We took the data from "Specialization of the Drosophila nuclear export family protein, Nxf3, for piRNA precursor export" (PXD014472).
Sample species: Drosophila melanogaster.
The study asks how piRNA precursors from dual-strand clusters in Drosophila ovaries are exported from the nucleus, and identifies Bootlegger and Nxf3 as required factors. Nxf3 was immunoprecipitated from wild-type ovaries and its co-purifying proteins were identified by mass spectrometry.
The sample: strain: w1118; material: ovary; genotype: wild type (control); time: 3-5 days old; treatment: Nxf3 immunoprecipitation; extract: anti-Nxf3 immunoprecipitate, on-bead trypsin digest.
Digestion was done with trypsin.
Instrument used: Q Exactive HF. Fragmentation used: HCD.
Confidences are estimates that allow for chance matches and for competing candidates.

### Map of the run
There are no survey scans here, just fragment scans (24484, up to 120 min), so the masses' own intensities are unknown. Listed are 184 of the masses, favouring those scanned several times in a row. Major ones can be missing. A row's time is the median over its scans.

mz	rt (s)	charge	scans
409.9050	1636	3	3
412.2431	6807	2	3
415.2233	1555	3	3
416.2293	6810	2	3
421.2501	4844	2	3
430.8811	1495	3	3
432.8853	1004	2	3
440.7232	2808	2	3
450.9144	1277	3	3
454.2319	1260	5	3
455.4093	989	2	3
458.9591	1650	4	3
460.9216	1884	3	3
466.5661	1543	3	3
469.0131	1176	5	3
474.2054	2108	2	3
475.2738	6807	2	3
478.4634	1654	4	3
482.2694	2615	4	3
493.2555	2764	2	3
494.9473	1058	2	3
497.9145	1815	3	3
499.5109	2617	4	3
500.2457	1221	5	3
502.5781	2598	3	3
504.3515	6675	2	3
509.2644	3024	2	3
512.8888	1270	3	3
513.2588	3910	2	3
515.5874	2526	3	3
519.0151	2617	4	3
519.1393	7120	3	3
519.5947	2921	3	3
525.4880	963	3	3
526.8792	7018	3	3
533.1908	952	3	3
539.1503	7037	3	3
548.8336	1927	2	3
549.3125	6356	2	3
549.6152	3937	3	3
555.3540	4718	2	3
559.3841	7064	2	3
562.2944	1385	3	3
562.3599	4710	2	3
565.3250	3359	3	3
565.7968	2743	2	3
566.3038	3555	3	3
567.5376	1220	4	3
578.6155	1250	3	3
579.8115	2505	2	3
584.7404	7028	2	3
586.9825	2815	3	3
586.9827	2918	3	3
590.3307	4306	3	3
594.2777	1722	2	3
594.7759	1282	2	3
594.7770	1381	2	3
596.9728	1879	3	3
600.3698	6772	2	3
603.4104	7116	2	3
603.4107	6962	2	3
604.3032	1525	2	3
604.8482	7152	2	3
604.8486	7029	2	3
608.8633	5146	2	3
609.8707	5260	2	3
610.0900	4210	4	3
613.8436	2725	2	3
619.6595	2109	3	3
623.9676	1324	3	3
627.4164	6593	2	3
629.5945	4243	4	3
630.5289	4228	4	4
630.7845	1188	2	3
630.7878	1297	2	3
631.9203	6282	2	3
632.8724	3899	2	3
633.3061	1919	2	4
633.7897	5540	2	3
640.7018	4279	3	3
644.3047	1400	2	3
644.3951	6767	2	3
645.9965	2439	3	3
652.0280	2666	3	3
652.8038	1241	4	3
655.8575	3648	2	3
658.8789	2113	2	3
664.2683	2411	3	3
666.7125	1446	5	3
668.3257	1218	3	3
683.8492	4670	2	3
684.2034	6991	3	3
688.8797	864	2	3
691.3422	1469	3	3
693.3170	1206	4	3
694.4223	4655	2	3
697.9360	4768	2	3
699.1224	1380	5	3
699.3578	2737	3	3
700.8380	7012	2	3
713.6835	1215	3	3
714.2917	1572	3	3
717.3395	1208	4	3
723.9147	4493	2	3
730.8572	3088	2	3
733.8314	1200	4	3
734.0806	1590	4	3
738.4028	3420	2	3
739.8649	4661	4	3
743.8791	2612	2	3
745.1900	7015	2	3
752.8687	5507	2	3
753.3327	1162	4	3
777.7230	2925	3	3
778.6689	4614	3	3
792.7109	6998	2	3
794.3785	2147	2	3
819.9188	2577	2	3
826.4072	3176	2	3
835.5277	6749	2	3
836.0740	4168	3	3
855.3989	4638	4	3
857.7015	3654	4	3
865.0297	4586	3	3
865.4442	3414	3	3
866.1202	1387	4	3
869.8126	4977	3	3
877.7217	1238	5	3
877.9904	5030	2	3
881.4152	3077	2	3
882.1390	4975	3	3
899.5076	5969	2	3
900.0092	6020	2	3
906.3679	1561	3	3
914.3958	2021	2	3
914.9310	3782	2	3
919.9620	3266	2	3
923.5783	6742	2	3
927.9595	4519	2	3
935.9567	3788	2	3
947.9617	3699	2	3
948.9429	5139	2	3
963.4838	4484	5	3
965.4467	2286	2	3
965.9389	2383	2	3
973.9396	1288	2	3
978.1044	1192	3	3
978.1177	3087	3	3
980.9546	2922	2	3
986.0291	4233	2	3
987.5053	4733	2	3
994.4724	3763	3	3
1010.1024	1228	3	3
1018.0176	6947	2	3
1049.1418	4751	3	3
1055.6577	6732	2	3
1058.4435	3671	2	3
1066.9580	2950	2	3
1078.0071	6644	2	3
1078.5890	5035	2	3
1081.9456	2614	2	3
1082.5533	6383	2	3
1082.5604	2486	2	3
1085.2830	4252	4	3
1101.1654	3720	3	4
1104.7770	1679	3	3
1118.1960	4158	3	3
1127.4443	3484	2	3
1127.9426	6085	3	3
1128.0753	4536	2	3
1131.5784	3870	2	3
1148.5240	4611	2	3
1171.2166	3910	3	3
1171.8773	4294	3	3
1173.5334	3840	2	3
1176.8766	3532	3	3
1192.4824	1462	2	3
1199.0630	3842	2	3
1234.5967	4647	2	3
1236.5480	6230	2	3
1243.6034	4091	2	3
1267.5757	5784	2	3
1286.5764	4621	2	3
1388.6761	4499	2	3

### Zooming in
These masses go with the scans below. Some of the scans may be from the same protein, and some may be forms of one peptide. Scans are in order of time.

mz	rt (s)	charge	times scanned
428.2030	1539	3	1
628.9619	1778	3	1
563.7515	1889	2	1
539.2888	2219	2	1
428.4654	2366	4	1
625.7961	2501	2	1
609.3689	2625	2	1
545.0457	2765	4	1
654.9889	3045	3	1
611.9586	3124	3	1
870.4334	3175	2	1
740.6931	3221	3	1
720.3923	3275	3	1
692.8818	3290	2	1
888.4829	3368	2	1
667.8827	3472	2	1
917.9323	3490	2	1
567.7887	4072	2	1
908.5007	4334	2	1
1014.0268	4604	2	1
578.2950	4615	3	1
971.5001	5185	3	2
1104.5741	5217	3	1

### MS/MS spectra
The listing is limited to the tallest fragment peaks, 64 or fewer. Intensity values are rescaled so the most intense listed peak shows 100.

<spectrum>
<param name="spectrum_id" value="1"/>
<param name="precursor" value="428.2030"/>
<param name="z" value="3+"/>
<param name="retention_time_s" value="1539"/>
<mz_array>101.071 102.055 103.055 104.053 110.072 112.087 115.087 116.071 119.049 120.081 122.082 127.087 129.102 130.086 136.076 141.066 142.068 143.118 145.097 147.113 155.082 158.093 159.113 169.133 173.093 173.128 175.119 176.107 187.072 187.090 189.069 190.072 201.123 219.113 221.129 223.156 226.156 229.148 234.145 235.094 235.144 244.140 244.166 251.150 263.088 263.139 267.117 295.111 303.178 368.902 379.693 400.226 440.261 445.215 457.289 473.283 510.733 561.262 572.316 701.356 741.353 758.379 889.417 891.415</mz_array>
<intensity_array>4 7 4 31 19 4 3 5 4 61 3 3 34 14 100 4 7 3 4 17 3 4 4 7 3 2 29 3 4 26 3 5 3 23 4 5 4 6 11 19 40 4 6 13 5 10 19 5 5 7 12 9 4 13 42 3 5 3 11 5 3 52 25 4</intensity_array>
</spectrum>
Shortlist: {"VYMMGEDGPKR": "99%"}
Protein: BRWD3 (BRWD3, Q9VC96)
Assignments: imm E 102.06 | imm M 104.05 | imm R-NH3 112.09 | int. GP-CO 127.09 | imm Y 136.08 | int. GP 155.08 | y1-NH3 158.09 | y1 175.12 | int. GE 187.07 | int. MG 189.07 | int. PK 226.16 | y4++ 229.15 | int. MM-CO 235.09 | a2 235.14 | int. MM 263.09 | b2 263.14 | int. YM-CO 267.12 | int. YM 295.11 | y7++ 379.69 | y4-NH3 440.26 | y8++ 445.22 | y4 457.29 | y9++ 510.73 | y5 572.32 | y6 701.36 | y7-NH3 741.35 | y7 758.38 | y8 889.42

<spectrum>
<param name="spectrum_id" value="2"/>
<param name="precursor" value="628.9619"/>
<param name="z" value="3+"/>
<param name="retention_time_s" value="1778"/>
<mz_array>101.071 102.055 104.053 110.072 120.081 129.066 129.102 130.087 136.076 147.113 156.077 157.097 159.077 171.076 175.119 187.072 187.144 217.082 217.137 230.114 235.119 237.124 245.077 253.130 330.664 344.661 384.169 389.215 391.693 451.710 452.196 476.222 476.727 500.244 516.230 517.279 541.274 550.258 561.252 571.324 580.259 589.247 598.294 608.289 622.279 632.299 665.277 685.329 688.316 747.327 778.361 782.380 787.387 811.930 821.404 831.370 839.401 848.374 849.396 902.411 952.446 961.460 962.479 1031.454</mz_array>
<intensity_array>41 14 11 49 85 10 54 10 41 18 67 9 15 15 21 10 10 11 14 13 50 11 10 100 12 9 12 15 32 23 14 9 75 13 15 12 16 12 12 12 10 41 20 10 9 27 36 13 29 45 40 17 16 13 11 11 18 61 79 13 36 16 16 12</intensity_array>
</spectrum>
Shortlist: {"DAQHHVVDEQTQIMPH": "99%"}
Protein: BRWD3 (BRWD3, Q9VC96)
Assignments: imm Q 101.07 | imm E 102.06 | imm M 104.05 | imm H 110.07 | y1 156.08 | a2 159.08 | b2 187.07 | y2-H2O 235.12 | y2 253.13 | b6++ 344.66 | y3 384.17 | b8++ 451.71 | b9++ 516.23 | a5 561.25 | b10++ 580.26 | b5 589.25 | y5-NH3 608.29 | b6 688.32 | b7 787.39 | b8 902.41 | b9 1031.45

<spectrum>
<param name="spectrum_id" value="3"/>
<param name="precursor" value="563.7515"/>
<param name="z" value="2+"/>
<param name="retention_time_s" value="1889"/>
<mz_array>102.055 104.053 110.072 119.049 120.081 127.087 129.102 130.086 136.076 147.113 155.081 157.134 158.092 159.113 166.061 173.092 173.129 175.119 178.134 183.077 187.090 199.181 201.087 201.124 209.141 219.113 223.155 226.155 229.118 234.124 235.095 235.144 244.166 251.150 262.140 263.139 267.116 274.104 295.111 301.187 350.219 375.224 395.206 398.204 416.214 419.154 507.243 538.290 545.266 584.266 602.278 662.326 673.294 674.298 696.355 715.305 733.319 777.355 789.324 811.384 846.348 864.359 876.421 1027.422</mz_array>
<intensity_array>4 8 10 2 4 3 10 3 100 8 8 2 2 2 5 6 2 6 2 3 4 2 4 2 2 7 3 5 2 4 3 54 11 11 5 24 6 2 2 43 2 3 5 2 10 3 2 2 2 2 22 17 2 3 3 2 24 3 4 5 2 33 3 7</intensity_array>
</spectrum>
Relative to scan 1, this peptide measures about 156.10 Da lighter. Shared peaks include scan 1's b2. Shifted by that mass: scan 1's y4 to 301.19 (y3 here), y5 to 416.21 (y4 here), y7 to 602.28 (y6 here), y8 to 733.32 (y7 here).
Shortlist: {"VYMMGEDGPK": "99%"}
Protein: BRWD3 (BRWD3, Q9VC96)
Assignments: imm E 102.06 | imm M 104.05 | int. GP-CO 127.09 | y1-H2O 129.10 | y1-NH3 130.09 | imm Y 136.08 | y1 147.11 | int. GP 155.08 | y2-H2O 226.16 | a2 235.14 | y2 244.17 | b2 263.14 | int. YM-CO 267.12 | int. YM 295.11 | y3 301.19 | y4-H2O 398.20 | y4 416.21 | y6-H2O 584.27 | y6 602.28 | y7-H2O 715.31 | y7 733.32 | y8-H2O 846.35 | y8 864.36 | y9 1027.42
Likely also present: EAIDGTYIDK, 2+, precursor 562.78. Ions: b2 201.09 | y2 262.14 | y3 375.22 | y4 538.29 | y6 696.36 | y7 811.38

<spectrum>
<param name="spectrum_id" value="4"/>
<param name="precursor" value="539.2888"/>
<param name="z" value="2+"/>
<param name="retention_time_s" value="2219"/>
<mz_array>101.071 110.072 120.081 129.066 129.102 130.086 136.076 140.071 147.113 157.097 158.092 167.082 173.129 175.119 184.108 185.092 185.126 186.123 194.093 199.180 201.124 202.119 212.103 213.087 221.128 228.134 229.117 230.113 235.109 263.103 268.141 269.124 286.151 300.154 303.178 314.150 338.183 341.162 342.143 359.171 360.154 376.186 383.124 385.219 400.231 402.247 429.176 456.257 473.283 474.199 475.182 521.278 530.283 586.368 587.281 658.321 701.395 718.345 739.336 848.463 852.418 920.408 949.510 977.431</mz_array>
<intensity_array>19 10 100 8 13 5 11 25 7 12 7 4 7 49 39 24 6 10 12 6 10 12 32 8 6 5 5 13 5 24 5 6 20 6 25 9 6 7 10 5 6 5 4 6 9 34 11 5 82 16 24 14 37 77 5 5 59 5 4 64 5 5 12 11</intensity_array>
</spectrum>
Shortlist: {"QTFDLAVQR": "99%"}
Protein: BRWD3 (BRWD3, Q9VC96)
Assignments: a1 101.07 | imm F 120.08 | y1-NH3 158.09 | y1 175.12 | int. DL-CO 201.12 | a2 202.12 | b2-H2O 212.10 | b2-NH3 213.09 | int. VQ 228.13 | int. DL 229.12 | b2 230.11 | int. FD-CO 235.11 | int. FD 263.10 | y2-NH3 286.15 | int. DLA 300.15 | y2 303.18 | b3-H2O 359.17 | b3-NH3 360.15 | int. FDL 376.19 | y3-NH3 385.22 | y3 402.25 | y4-NH3 456.26 | y4 473.28 | b4-H2O 474.20 | b4-NH3 475.18 | prec-H2O++ 530.28 | y5 586.37 | b5-H2O 587.28 | b6-H2O 658.32 | y6 701.40 | y7 848.46 | y8 949.51

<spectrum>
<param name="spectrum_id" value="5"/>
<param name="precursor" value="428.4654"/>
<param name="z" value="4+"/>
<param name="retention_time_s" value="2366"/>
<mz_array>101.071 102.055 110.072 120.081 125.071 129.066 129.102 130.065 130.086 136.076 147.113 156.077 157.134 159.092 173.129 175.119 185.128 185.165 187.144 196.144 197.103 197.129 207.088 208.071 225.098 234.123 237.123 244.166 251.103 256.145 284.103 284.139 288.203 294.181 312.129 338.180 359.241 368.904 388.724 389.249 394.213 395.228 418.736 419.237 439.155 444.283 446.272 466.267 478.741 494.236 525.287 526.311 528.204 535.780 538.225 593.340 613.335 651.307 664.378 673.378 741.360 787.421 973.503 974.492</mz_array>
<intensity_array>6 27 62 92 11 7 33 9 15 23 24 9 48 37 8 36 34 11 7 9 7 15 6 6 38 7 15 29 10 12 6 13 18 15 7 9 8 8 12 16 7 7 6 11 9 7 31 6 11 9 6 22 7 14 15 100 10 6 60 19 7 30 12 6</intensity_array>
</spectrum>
Shortlist: {"LSHSSEPWNFHTLR": "99%"}
Protein: BRWD3 (BRWD3, Q9VC96)
Assignments: imm E 102.06 | imm H 110.07 | imm F 120.08 | imm W 159.09 | a2 173.13 | y1 175.12 | y2 288.20 | int. SHS 312.13 | b3 338.18 | y3 389.25 | y6++ 394.21 | y7-NH3++ 478.74 | b5-H2O 494.24 | y4 526.31 | y8++ 535.78 | y5 673.38 | y6 787.42 | y7 973.50

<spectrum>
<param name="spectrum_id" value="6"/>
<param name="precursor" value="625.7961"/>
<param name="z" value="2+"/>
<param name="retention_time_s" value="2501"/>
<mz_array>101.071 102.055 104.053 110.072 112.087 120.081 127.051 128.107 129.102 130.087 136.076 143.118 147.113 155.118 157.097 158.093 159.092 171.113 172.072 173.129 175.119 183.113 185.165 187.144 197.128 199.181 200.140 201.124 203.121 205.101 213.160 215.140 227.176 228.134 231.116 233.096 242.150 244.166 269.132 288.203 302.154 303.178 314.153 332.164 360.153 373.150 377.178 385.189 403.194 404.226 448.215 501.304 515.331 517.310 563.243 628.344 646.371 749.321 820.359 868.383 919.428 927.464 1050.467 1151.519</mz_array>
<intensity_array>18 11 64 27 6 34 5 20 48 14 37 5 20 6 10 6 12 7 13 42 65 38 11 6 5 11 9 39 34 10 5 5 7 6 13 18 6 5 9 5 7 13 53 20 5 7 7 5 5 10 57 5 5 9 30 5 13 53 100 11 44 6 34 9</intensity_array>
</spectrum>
Shortlist: {"VTMVAWDASDR": "99%"}
Protein: BRWD3 (BRWD3, Q9VC96)
Assignments: imm M 104.05 | imm R-NH3 112.09 | int. VA-CO 143.12 | y1-NH3 158.09 | imm W 159.09 | int. VA 171.11 | a2 173.13 | y1 175.12 | b2-H2O 183.11 | b2 201.12 | int. MV-CO 203.12 | int. TM-CO 205.10 | int. MV 231.12 | int. TM 233.10 | int. MVA 302.15 | b3-H2O 314.15 | b3 332.16 | y3-NH3 360.15 | int. AWD 373.15 | y3 377.18 | y4 448.22 | y5 563.24 | y6 749.32 | y7 820.36 | y8 919.43 | y9 1050.47 | y10 1151.52

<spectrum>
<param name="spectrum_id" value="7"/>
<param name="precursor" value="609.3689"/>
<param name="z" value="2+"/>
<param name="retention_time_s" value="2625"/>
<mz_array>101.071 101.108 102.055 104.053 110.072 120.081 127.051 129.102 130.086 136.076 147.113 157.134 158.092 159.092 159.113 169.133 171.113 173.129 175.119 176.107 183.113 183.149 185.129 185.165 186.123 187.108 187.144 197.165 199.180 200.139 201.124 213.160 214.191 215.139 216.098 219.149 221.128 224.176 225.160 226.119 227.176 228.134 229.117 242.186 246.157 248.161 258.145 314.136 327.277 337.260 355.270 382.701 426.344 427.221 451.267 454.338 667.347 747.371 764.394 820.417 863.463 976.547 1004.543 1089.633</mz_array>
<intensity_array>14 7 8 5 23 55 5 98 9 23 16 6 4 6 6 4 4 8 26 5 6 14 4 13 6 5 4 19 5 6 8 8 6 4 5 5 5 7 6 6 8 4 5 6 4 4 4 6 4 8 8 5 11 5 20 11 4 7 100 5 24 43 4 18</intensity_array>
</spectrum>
Shortlist: {"KLLVPTDLYR": "99%"}
Protein: BRWD3 (BRWD3, Q9VC96)
Assignments: a1 101.11 | imm Y 136.08 | y1-NH3 158.09 | y1 175.12 | int. LV-CO 185.17 | int. LL-CO 199.18 | int. DL-CO 201.12 | int. LV 213.16 | a2 214.19 | b2-H2O 224.18 | b2-NH3 225.16 | int. LL 227.18 | int. DL 229.12 | b2 242.19 | int. PTD 314.14 | a3 327.28 | b3-H2O 337.26 | b3 355.27 | y6++ 382.70 | a4 426.34 | int. PTDL 427.22 | y3 451.27 | b4 454.34 | y5 667.35 | y6-NH3 747.37 | y6 764.39 | y7 863.46 | y8 976.55 | y9 1089.63

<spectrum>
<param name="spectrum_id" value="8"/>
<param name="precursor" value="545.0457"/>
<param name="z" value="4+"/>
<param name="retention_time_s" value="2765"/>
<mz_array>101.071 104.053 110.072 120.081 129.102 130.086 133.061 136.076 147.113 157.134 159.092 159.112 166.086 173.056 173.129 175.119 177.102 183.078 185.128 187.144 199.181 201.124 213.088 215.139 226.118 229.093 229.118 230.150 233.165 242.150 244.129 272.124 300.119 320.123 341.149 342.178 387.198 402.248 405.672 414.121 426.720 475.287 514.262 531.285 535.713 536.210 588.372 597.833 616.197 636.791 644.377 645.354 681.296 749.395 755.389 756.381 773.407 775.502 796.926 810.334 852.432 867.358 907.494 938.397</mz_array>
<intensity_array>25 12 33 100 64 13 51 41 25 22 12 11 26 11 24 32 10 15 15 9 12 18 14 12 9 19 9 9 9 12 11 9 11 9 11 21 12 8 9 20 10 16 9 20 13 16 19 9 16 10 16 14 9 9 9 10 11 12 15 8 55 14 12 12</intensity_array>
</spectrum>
Shortlist: {"LN[+0.9840]GVSLPDSVLTKPTHNLDR": "65%"}
Protein: BRWD3 (BRWD3, Q9VC96), if the peptide is right
Assignments: imm H 110.07 | y1 175.12 | a2 201.12 | b2 229.12 | y7++ 426.72 | y10++ 597.83 | y14++ 796.93 | y7 852.43

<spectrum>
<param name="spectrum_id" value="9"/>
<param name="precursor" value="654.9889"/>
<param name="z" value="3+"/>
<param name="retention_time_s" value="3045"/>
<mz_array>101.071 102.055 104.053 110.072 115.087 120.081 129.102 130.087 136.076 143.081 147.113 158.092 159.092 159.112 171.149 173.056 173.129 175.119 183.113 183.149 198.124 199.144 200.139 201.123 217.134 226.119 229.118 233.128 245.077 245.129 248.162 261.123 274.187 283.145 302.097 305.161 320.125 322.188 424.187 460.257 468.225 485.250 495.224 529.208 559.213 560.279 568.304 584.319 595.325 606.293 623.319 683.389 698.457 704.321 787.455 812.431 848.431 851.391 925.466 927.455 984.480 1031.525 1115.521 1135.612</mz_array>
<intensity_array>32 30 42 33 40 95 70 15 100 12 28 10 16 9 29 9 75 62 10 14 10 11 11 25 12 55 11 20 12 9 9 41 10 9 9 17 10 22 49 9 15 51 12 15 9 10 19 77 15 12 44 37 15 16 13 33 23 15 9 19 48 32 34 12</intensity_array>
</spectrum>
Shortlist: {"KAPYYPQMGDEVVYFR": "99%"}
Protein: BRWD3 (BRWD3, Q9VC96)
Assignments: imm Q 101.07 | imm E 102.06 | imm M 104.05 | imm F 120.08 | imm Y 136.08 | y1-NH3 158.09 | int. VV-CO 171.15 | int. GD 173.06 | y1 175.12 | b2-NH3 183.11 | int. PQ-CO 198.12 | int. VV 199.14 | b2 200.14 | int. EV-CO 201.12 | int. PQ 226.12 | int. EV 229.12 | int. PY-CO 233.13 | int. DE 245.08 | int. PY 261.12 | int. GDE 302.10 | y2-NH3 305.16 | y2 322.19 | int. PYY 424.19 | b4 460.26 | y3-NH3 468.23 | y3 485.25 | int. APYY 495.22 | int. PQMGD 529.21 | y4 584.32 | a5 595.33 | b5-NH3 606.29 | b5 623.32 | y5 683.39 | y6 812.43 | b7 848.43 | y7 927.46 | y8 984.48 | y9 1115.52

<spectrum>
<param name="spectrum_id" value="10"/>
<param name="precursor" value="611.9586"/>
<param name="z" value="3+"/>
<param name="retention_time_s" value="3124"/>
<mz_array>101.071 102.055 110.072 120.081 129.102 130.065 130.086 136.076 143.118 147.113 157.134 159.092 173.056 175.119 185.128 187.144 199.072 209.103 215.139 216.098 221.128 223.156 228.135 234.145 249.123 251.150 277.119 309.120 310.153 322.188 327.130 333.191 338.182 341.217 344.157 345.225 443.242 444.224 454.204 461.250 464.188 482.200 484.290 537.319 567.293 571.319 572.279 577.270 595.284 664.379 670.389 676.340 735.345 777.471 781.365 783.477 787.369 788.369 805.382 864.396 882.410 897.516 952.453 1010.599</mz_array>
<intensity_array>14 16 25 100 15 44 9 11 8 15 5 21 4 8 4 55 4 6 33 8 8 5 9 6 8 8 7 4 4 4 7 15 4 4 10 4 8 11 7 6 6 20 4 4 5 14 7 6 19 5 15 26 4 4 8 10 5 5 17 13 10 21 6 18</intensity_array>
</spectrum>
Shortlist: {"DGTAHIWTFESQQWK": "99%"}
Protein: BRWD3 (BRWD3, Q9VC96)
Assignments: imm Q 101.07 | imm E 102.06 | imm H 110.07 | imm F 120.08 | y1-H2O 129.10 | y1-NH3 130.09 | y1 147.11 | imm W 159.09 | b2 173.06 | int. AH 209.10 | int. SQ 216.10 | int. TF-CO 221.13 | int. HI-CO 223.16 | int. TF 249.12 | int. HI 251.15 | int. FE 277.12 | int. TAH 310.15 | int. AHI 322.19 | b4-H2O 327.13 | y2 333.19 | int. SQQ 344.16 | y3-H2O 443.24 | y3-NH3 444.22 | a5 454.20 | y3 461.25 | b5-H2O 464.19 | b5 482.20 | y4-NH3 572.28 | b6-H2O 577.27 | b6 595.28 | y5 676.34 | b7 781.37 | y6-H2O 787.37 | y6-H2O 13C 788.37 | y6 805.38 | b8-H2O 864.40 | b8 882.41 | y7 952.45

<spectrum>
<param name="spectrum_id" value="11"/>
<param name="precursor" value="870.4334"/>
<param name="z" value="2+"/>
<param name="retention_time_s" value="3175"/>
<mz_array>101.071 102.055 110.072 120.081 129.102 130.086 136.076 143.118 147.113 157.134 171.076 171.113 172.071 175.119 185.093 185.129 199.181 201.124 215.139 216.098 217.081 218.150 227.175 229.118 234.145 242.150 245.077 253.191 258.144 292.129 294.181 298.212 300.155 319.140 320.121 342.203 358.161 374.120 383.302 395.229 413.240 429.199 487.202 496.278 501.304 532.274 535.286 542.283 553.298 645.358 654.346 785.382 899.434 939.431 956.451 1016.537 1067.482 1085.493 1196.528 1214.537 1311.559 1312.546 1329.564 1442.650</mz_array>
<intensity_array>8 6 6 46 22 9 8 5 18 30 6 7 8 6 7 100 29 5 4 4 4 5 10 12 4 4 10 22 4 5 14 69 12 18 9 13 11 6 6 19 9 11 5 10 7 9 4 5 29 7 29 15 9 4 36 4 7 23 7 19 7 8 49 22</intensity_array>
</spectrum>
Shortlist: {"LAIIDEEGNMTGTTFK": "99%"}
Protein: BRWD3 (BRWD3, Q9VC96)
Assignments: imm E 102.06 | imm F 120.08 | y1-H2O 129.10 | y1-NH3 130.09 | y1 147.11 | a2 157.13 | int. GN 172.07 | b2 185.13 | int. II-CO 199.18 | int. ID-CO 201.12 | int. DE-CO 217.08 | int. II 227.18 | int. ID 229.12 | int. DE 245.08 | y2 294.18 | b3 298.21 | int. IID 342.20 | int. IDE 358.16 | int. DEE 374.12 | y3 395.23 | int. AIID 413.24 | int. IDEE 487.20 | y4 496.28 | y5-H2O 535.29 | y5 553.30 | y6 654.35 | y7 785.38 | y8 899.43 | y9-NH3 939.43 | y9 956.45 | y10-H2O 1067.48 | y10 1085.49 | y11-H2O 1196.53 | y11 1214.54 | y12-H2O 1311.56 | y12-NH3 1312.55 | y12 1329.56 | y13 1442.65

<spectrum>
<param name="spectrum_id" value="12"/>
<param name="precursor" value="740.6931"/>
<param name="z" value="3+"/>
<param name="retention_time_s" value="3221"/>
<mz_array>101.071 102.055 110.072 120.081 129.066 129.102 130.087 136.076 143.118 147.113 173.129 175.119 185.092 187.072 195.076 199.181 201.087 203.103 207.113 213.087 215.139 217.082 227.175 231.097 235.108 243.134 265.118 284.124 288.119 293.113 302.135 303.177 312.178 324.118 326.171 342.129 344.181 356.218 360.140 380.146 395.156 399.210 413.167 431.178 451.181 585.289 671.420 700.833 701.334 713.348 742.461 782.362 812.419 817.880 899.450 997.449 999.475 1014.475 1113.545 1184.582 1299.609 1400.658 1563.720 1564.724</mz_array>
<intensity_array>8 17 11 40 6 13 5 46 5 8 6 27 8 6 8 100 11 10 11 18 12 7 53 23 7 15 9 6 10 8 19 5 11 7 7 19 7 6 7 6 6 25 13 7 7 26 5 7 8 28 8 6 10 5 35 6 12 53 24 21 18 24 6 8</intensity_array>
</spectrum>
Shortlist: {"ILETEAYTDAVDSVQWSHR": "99%"}
Protein: BRWD3 (BRWD3, Q9VC96)
Assignments: imm Q 101.07 | imm E 102.06 | imm H 110.07 | imm Y 136.08 | y1 175.12 | int. DA 187.07 | a2 199.18 | int. EA 201.09 | int. ET-CO 203.10 | int. AY-CO 207.11 | int. ET-H2O 213.09 | int. LE-CO 215.14 | int. TD 217.08 | b2 227.18 | int. ET 231.10 | int. AY 235.11 | int. LE 243.13 | int. YT 265.12 | int. TEA-H2O 284.12 | int. TDA 288.12 | int. TEA 302.14 | y2 312.18 | int. LET-H2O 326.17 | int. ETE-H2O 342.13 | int. LET 344.18 | b3 356.22 | int. ETE 360.14 | int. YTD 380.15 | y3 399.21 | int. ETEA 431.18 | int. AYTD 451.18 | y4 585.29 | y12++ 700.83 | y12++ 13C 701.33 | y5 713.35 | y13++ 782.36 | y6 812.42 | y14++ 817.88 | y7 899.45 | y17++ 997.45 | y8 1014.48 | y9 1113.55 | y10 1184.58 | y11 1299.61 | y12 1400.66 | y13 1563.72 | y13 13C 1564.72

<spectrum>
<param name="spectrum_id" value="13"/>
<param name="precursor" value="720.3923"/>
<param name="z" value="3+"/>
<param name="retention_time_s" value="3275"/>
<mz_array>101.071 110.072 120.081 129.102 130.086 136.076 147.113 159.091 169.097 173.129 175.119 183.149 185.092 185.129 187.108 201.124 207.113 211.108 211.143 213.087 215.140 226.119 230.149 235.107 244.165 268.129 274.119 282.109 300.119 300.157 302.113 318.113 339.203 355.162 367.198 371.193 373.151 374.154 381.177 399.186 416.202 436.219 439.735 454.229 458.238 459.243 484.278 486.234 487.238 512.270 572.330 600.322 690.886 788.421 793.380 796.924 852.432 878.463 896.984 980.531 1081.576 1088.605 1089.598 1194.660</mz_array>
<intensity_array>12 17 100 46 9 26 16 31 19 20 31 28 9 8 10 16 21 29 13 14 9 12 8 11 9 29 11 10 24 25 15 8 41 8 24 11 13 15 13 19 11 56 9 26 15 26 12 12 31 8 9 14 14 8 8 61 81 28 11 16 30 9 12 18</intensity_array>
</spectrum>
Shortlist: {"LN[-17.0265]GVSLPDSVLTKPTHNLDR": "70%"}
Protein: BRWD3 (BRWD3, Q9VC96), if the peptide is right
Assignments: imm H 110.07 | y1 175.12 | b2 211.11 | b3 268.13 | int. PDS-H2O 282.11 | int. PDS 300.12 | a4 339.20 | b4 367.20 | int. PDSV 399.19 | b5-H2O 436.22 | b5 454.23 | int. PDSVL 512.27 | y12++ 690.89 | y14++ 796.92 | y7 852.43 | y16++ 896.98 | y8 980.53 | y9 1081.58 | y10 1194.66

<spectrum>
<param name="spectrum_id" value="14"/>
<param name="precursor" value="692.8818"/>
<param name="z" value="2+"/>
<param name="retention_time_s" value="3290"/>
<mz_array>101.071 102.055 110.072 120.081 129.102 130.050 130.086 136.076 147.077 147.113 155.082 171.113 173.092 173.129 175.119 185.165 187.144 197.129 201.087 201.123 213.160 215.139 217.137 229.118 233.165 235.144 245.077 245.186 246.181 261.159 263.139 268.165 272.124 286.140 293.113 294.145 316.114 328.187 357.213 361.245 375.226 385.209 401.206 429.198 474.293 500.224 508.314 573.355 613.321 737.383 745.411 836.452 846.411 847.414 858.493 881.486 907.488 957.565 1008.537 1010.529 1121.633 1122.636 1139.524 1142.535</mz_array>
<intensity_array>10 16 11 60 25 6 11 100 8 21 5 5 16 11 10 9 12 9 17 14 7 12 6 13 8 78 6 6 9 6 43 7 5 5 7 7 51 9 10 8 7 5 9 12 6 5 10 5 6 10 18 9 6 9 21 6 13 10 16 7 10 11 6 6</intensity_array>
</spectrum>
Shortlist: {"YVITAVNDFTIK as its M+1 isotope": "99%"}
Protein: BRWD3 (BRWD3, Q9VC96)
Assignments: imm F 120.08 | y1-H2O 129.10 | y1-NH3 130.09 | imm Y 136.08 | y1 147.11 | int. TA-H2O 155.08 | int. AV 171.11 | int. TA 173.09 | int. VI-CO 185.17 | int. IT-CO 187.14 | int. IT-H2O 197.13 | int. VI 213.16 | int. IT 215.14 | a2 235.14 | b2 263.14 | y3 361.25 | y4 508.31 | y6 737.38 | y7 836.45 | y8 907.49 | y9 1008.54

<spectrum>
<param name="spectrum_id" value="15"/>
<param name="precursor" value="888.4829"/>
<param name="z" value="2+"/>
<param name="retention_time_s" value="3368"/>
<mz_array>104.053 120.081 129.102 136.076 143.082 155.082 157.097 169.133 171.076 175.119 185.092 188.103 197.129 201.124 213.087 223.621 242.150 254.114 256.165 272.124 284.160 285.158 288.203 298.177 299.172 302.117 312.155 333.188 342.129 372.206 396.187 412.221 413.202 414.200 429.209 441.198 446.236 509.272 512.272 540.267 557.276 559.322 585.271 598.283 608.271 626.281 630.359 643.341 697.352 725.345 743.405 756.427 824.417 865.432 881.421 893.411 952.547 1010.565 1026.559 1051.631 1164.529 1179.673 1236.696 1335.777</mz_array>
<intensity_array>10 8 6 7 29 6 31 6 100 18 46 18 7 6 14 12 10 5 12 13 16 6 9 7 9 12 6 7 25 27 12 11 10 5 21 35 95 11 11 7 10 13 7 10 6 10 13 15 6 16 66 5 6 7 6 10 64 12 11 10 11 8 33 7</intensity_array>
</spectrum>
Shortlist: {"VPDEVGGAVPVLPEEIR": "99%"}
Protein: BRWD3 (BRWD3, Q9VC96)
Assignments: a2 169.13 | y1 175.12 | b2 197.13 | a3 284.16 | int. VGGA 285.16 | y2 288.20 | b3 312.16 | int. PDE 342.13 | a4 413.20 | b4 441.20 | a5 512.27 | b5 540.27 | y5 643.34 | a8 697.35 | b8 725.35 | y6 756.43 | b9 824.42 | y8 952.55 | y11 1179.67 | y12 1236.70

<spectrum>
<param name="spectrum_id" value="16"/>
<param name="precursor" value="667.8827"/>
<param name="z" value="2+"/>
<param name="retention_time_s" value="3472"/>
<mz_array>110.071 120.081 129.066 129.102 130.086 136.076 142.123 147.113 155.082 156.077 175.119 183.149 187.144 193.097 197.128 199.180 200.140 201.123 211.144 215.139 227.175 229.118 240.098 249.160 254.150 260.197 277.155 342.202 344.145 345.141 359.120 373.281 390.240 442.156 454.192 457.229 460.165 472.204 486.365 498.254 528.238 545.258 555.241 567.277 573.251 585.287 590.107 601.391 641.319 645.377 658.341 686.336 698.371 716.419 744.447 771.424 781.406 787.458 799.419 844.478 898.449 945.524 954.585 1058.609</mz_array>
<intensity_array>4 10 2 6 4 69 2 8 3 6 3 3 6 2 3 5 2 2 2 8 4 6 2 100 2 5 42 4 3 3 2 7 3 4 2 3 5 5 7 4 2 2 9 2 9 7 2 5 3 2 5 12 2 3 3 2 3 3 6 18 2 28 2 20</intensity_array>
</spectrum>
Shortlist: {"YIITGADDLLIK": "99%"}
Protein: BRWD3 (BRWD3, Q9VC96)
Assignments: int. GA 129.07 | y1-H2O 129.10 | y1-NH3 130.09 | imm Y 136.08 | y1 147.11 | int. IT-CO 187.14 | int. IT-H2O 197.13 | int. II-CO 199.18 | int. DL-CO 201.12 | int. IT 215.14 | int. II 227.18 | int. DL 229.12 | a2 249.16 | y2 260.20 | b2 277.16 | int. DLL 342.20 | int. DDL 344.15 | int. TGAD 345.14 | int. GADD 359.12 | y3 373.28 | b3 390.24 | int. DDLL 457.23 | y4 486.37 | y5 601.39 | y6 716.42 | y7 787.46 | y8 844.48 | y9 945.52 | y10 1058.61

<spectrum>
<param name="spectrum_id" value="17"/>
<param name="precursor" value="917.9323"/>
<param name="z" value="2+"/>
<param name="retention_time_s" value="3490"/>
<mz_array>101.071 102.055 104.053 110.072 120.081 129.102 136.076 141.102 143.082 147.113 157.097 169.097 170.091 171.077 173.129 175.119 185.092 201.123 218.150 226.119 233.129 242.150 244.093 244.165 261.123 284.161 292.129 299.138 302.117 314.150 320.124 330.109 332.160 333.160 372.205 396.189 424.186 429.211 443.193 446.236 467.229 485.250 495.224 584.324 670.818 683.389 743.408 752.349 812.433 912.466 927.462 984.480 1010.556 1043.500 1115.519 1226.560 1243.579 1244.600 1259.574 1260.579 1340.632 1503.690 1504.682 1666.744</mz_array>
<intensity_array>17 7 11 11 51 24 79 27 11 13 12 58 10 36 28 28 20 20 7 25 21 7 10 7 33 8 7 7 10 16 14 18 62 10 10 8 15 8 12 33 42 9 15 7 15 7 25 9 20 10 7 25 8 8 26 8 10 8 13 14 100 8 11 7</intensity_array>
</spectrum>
Against scan 9, the neutral mass is about 128.09 Da lighter. Shared peaks include scan 9's y1, y3, y4, y5, y6, y7, y8 and y9. Shifted by that mass: scan 9's b4 to 332.16 (b3 here), b5 to 495.22 (b4 here).
Shortlist: {"APYYPQMGDEVVYFR": "99%"}
Protein: BRWD3 (BRWD3, Q9VC96)
Assignments: imm Q 101.07 | imm E 102.06 | imm M 104.05 | imm F 120.08 | imm Y 136.08 | a2 141.10 | b2 169.10 | y1 175.12 | int. PQ 226.12 | int. PY-CO 233.13 | int. PY 261.12 | b3-H2O 314.15 | b3 332.16 | int. PYY 424.19 | a4 467.23 | y3 485.25 | b4 495.22 | y4 584.32 | y11++ 670.82 | y5 683.39 | y12++ 752.35 | y6 812.43 | y7 927.46 | y8 984.48 | y9 1115.52 | y10-NH3 1226.56 | y10 1243.58 | y11 1340.63 | y12 1503.69 | y12 13C 1504.68 | y13 1666.74

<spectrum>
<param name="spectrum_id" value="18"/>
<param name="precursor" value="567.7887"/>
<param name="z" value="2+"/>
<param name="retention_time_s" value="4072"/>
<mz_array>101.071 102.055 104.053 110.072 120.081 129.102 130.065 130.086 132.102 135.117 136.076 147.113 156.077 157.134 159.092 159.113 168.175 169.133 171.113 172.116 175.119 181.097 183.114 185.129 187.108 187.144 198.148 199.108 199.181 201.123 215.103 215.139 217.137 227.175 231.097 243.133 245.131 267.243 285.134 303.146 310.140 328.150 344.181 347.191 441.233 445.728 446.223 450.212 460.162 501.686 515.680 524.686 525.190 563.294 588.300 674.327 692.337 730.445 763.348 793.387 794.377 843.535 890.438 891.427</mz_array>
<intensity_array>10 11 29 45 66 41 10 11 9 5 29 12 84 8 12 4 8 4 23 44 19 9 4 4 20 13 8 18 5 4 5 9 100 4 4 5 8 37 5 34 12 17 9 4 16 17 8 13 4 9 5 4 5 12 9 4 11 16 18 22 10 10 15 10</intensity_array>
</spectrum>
Shortlist: {"MLPTELFFH": "99%"}
Protein: BRWD3 (BRWD3, Q9VC96)
Assignments: imm E 102.06 | imm M 104.05 | imm H 110.07 | imm F 120.08 | y1 156.08 | int. PT-CO 171.11 | int. PT-H2O 181.10 | int. PT 199.11 | int. EL-CO 215.14 | a2 217.14 | int. TE 231.10 | int. EL 243.13 | b2 245.13 | y2-H2O 285.13 | y2 303.15 | int. PTE-H2O 310.14 | int. PTE 328.15 | int. TEL 344.18 | int. LPTE 441.23 | y7++ 445.73 | y3 450.21 | y4 563.29 | int. PTELF 588.30 | y5-H2O 674.33 | y5 692.34 | y6 793.39 | y7 890.44

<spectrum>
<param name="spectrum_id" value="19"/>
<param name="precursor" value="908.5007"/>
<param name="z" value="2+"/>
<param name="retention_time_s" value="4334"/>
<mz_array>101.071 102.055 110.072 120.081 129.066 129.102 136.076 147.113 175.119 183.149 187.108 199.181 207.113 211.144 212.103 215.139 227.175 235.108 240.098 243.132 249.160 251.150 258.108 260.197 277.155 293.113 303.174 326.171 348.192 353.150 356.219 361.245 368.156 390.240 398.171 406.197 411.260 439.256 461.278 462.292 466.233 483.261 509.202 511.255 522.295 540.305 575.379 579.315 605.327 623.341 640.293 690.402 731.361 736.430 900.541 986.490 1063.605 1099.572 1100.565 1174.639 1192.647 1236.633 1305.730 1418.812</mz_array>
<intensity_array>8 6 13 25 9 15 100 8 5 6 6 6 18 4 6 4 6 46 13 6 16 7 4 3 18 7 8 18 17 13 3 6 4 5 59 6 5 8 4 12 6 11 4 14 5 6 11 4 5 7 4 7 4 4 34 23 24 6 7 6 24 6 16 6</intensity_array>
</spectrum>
Shortlist: {"YAYLIEYPIDLTTIK": "99%"}
Protein: BRWD3 (BRWD3, Q9VC96)
Assignments: imm E 102.06 | y1-H2O 129.10 | imm Y 136.08 | y1 147.11 | int. PI-CO 183.15 | int. LI-CO 199.18 | a2 207.11 | int. PI 211.14 | int. LT 215.14 | int. LI 227.18 | b2 235.11 | int. IE 243.13 | int. YL-CO 249.16 | y2 260.20 | int. YL 277.16 | int. EY 293.11 | int. PID 326.17 | int. AYL 348.19 | int. LIE 356.22 | y3 361.25 | int. YLI 390.24 | b3 398.17 | int. IEY 406.20 | int. PIDL 439.26 | int. AYLI 461.28 | y4 462.29 | a4 483.26 | b4 511.26 | int. PIDLT 540.31 | y5 575.38 | y6 690.40 | y8 900.54 | y9 1063.61 | y10-H2O 1174.64 | y10 1192.65 | y11 1305.73 | y12 1418.81

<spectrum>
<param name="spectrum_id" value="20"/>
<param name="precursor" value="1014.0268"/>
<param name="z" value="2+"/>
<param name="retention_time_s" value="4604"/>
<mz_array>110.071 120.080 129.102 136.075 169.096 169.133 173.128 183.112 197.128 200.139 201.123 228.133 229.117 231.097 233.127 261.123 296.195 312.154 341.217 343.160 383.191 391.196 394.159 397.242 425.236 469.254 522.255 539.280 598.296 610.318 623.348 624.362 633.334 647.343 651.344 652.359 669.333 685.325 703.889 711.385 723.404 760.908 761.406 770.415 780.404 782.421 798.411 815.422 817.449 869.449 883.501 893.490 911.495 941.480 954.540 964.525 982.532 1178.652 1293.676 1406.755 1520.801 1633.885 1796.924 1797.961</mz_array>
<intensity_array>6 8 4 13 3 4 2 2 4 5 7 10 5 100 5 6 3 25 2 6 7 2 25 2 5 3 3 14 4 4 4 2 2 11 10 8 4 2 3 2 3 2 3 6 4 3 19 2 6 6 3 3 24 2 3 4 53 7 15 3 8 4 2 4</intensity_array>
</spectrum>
Shortlist: {"LSIAEHFLAPVDLNIYPD": "99%"}
Protein: BRWD3 (BRWD3, Q9VC96)
Assignments: imm H 110.07 | imm F 120.08 | imm Y 136.08 | int. AP 169.10 | int. PV-CO 169.13 | a2 173.13 | b2-H2O 183.11 | int. PV 197.13 | int. LN-CO 200.14 | b2 201.12 | int. LN 228.13 | int. DL 229.12 | y2 231.10 | int. YP-CO 233.13 | int. YP 261.12 | b3-H2O 296.20 | int. PVD 312.15 | int. LNI 341.22 | int. DLN 343.16 | int. APVD 383.19 | int. NIY 391.20 | y3 394.16 | int. PVDL 425.24 | int. HFLA 469.25 | int. PVDLN 539.28 | a6 623.35 | b6-H2O 633.33 | b12++ 647.34 | b6 651.34 | b13++ 703.89 | b14++ 760.91 | b14++ 13C 761.41 | a7 770.42 | b7-H2O 780.40 | b7 798.41 | b15++ 817.45 | a8 883.50 | b8-H2O 893.49 | b8 911.50 | a9 954.54 | b9-H2O 964.53 | b9 982.53 | b11 1178.65 | b12 1293.68 | b13 1406.76 | b14 1520.80 | b15 1633.89

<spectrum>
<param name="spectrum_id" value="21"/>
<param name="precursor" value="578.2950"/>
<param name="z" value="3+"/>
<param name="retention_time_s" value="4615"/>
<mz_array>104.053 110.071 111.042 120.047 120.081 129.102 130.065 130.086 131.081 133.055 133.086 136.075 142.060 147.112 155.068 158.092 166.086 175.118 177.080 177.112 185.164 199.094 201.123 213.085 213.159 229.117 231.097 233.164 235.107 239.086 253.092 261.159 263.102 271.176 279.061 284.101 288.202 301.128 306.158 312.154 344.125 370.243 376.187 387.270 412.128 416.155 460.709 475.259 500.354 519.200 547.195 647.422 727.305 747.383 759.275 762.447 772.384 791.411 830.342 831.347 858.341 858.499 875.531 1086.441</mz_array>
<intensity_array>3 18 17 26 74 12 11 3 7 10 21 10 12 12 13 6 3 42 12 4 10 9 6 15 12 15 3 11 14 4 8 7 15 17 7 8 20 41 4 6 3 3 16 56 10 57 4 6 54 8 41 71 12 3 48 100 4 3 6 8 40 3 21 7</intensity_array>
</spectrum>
Shortlist: {"YHDMPDVLDFLVLR": "99%"}
Protein: BRWD3 (BRWD3, Q9VC96)
Assignments: imm M 104.05 | imm H 110.07 | imm F 120.08 | imm Y 136.08 | y1-NH3 158.09 | y1 175.12 | int. VL-CO 185.16 | int. LD-CO 201.12 | int. PD 213.09 | int. VL 213.16 | int. LD 229.12 | int. FL-CO 233.16 | int. DF-CO 235.11 | int. HD 253.09 | int. FL 261.16 | int. DF 263.10 | y2-NH3 271.18 | y2 288.20 | b2 301.13 | int. PDV 312.15 | int. DMP 344.13 | y3-NH3 370.24 | int. LDF 376.19 | y3 387.27 | b3 416.16 | y4 500.35 | a4 519.20 | b4 547.20 | y5 647.42 | b6 759.28 | y6 762.45 | a7 830.34 | b7 858.34 | y7-NH3 858.50 | y7 875.53 | b9 1086.44

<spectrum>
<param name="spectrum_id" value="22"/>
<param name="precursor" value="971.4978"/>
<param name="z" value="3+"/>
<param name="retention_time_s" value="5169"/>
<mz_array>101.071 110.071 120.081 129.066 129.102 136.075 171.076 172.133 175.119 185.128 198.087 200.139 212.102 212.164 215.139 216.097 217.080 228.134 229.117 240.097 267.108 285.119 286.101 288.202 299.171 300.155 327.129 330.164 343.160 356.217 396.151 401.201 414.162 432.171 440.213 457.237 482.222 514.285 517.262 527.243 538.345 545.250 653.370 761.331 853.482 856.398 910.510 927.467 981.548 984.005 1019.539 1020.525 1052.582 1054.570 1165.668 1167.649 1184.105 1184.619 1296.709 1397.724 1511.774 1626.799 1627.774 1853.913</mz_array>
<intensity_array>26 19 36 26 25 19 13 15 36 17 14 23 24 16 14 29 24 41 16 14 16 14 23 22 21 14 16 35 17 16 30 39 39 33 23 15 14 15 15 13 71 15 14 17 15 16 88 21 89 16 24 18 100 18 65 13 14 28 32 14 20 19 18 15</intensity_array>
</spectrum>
Shortlist: {"GASSEITDIAINLDNTMLAAGSLDHILR as its M+1 isotope": "98%"}
Protein: BRWD3 (BRWD3, Q9VC96)
Assignments: a2 101.07 | imm H 110.07 | b2 129.07 | y1 175.12 | int. IA 185.13 | b3-H2O 198.09 | int. IN-CO 200.14 | int. IT 215.14 | b3 216.10 | int. SE 217.08 | int. IN 228.13 | int. DI 229.12 | b4-H2O 285.12 | y2 288.20 | int. AIN 299.17 | int. DIA 300.16 | int. SEI 330.16 | int. NLD 343.16 | int. TDIA 401.20 | b5-H2O 414.16 | b5 432.17 | a6 517.26 | b6-H2O 527.24 | y4 538.35 | b6 545.25 | y5 653.37 | b8 761.33 | y7 853.48 | b9-H2O 856.40 | y8 910.51 | y17++ 927.47 | y9 981.55 | y18++ 984.01 | y19++ 1019.54 | y10 1052.58 | y11 1165.67 | y22++ 1184.11 | y12 1296.71 | y14 1511.77 | y15 1626.80

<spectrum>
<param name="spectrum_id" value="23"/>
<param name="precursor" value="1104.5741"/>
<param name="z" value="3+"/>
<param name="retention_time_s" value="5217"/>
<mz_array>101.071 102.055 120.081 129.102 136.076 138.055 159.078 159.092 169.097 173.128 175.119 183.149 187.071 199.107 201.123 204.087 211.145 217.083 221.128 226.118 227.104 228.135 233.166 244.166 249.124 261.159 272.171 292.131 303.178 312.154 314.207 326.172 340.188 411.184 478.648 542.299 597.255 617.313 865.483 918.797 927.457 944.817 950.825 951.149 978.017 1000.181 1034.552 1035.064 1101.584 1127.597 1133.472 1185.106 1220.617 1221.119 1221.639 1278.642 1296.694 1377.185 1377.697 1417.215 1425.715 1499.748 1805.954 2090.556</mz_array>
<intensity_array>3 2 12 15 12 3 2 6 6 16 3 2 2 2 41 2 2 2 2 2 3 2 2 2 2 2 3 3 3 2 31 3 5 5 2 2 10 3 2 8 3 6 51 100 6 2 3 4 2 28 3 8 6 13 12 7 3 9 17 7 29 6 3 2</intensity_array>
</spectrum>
Shortlist: {"TVLFPPTDAN[+0.9840]GEIPELYRPAEWLSEVIPR as its M+1 isotope": "90%"}
Protein: BRWD3 (BRWD3, Q9VC96)
Assignments: imm E 102.06 | imm F 120.08 | imm Y 136.08 | imm W 159.09 | a2 173.13 | y1 175.12 | b2 201.12 | y2 272.17 | b3 314.21 | int. EIP 340.19 | int. PPTD 411.18 | y16++ 978.02 | y17++ 1034.55 | y19++ 1127.60 | y20++ 1185.11 | y21++ 1220.62 | y21++ 13C 1221.12 | y11 1296.69 | y24++ 1377.19 | y24++ 13C 1377.70 | y25-NH3++ 1417.22 | y25++ 1425.72

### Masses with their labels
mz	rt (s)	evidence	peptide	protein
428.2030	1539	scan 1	VYMMGEDGPKR	BRWD3
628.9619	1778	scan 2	DAQHHVVDEQTQIMPH	BRWD3
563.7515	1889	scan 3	VYMMGEDGPK	BRWD3
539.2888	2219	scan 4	QTFDLAVQR	BRWD3
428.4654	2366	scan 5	LSHSSEPWNFHTLR	BRWD3
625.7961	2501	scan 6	VTMVAWDASDR	BRWD3
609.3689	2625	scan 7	KLLVPTDLYR	BRWD3
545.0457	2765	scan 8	LN[+0.9840]GVSLPDSVLTKPTHNLDR (uncertain)	BRWD3, if the peptide is right
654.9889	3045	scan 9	KAPYYPQMGDEVVYFR	BRWD3
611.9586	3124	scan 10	DGTAHIWTFESQQWK	BRWD3
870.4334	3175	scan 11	LAIIDEEGNMTGTTFK	BRWD3
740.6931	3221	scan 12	ILETEAYTDAVDSVQWSHR	BRWD3
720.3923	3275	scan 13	LN[-17.0265]GVSLPDSVLTKPTHNLDR (uncertain)	BRWD3, if the peptide is right
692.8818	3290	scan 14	YVITAVNDFTIK as its M+1 isotope	BRWD3
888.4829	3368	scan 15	VPDEVGGAVPVLPEEIR	BRWD3
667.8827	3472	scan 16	YIITGADDLLIK	BRWD3
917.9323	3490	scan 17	APYYPQMGDEVVYFR	BRWD3
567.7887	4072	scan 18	MLPTELFFH	BRWD3
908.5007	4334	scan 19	YAYLIEYPIDLTTIK	BRWD3
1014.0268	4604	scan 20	LSIAEHFLAPVDLNIYPD	BRWD3
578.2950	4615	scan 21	YHDMPDVLDFLVLR	BRWD3
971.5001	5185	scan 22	GASSEITDIAINLDNTMLAAGSLDHILR as its M+1 isotope	BRWD3
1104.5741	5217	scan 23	TVLFPPTDAN[+0.9840]GEIPELYRPAEWLSEVIPR as its M+1 isotope	BRWD3

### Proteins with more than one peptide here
- Scans 1, 2, 3, 4, 5, 6, 7, 9, 10, 11, 12, 14, 15, 16, 17, 18, 19, 20, 21, 22 and 23: 21 peptides of BRWD3 (BRWD3, Q9VC96). These scans cover residues 162-171, 197-208, 223-250, 351-380, 390-404, 428-450, 553-561, 570-585, 974-1018, 1036-1049, 1073-1088, 1091-1113, 1177-1193 and 1226-1258 of its 2232 residues. Scans 8 and 13 may belong here too.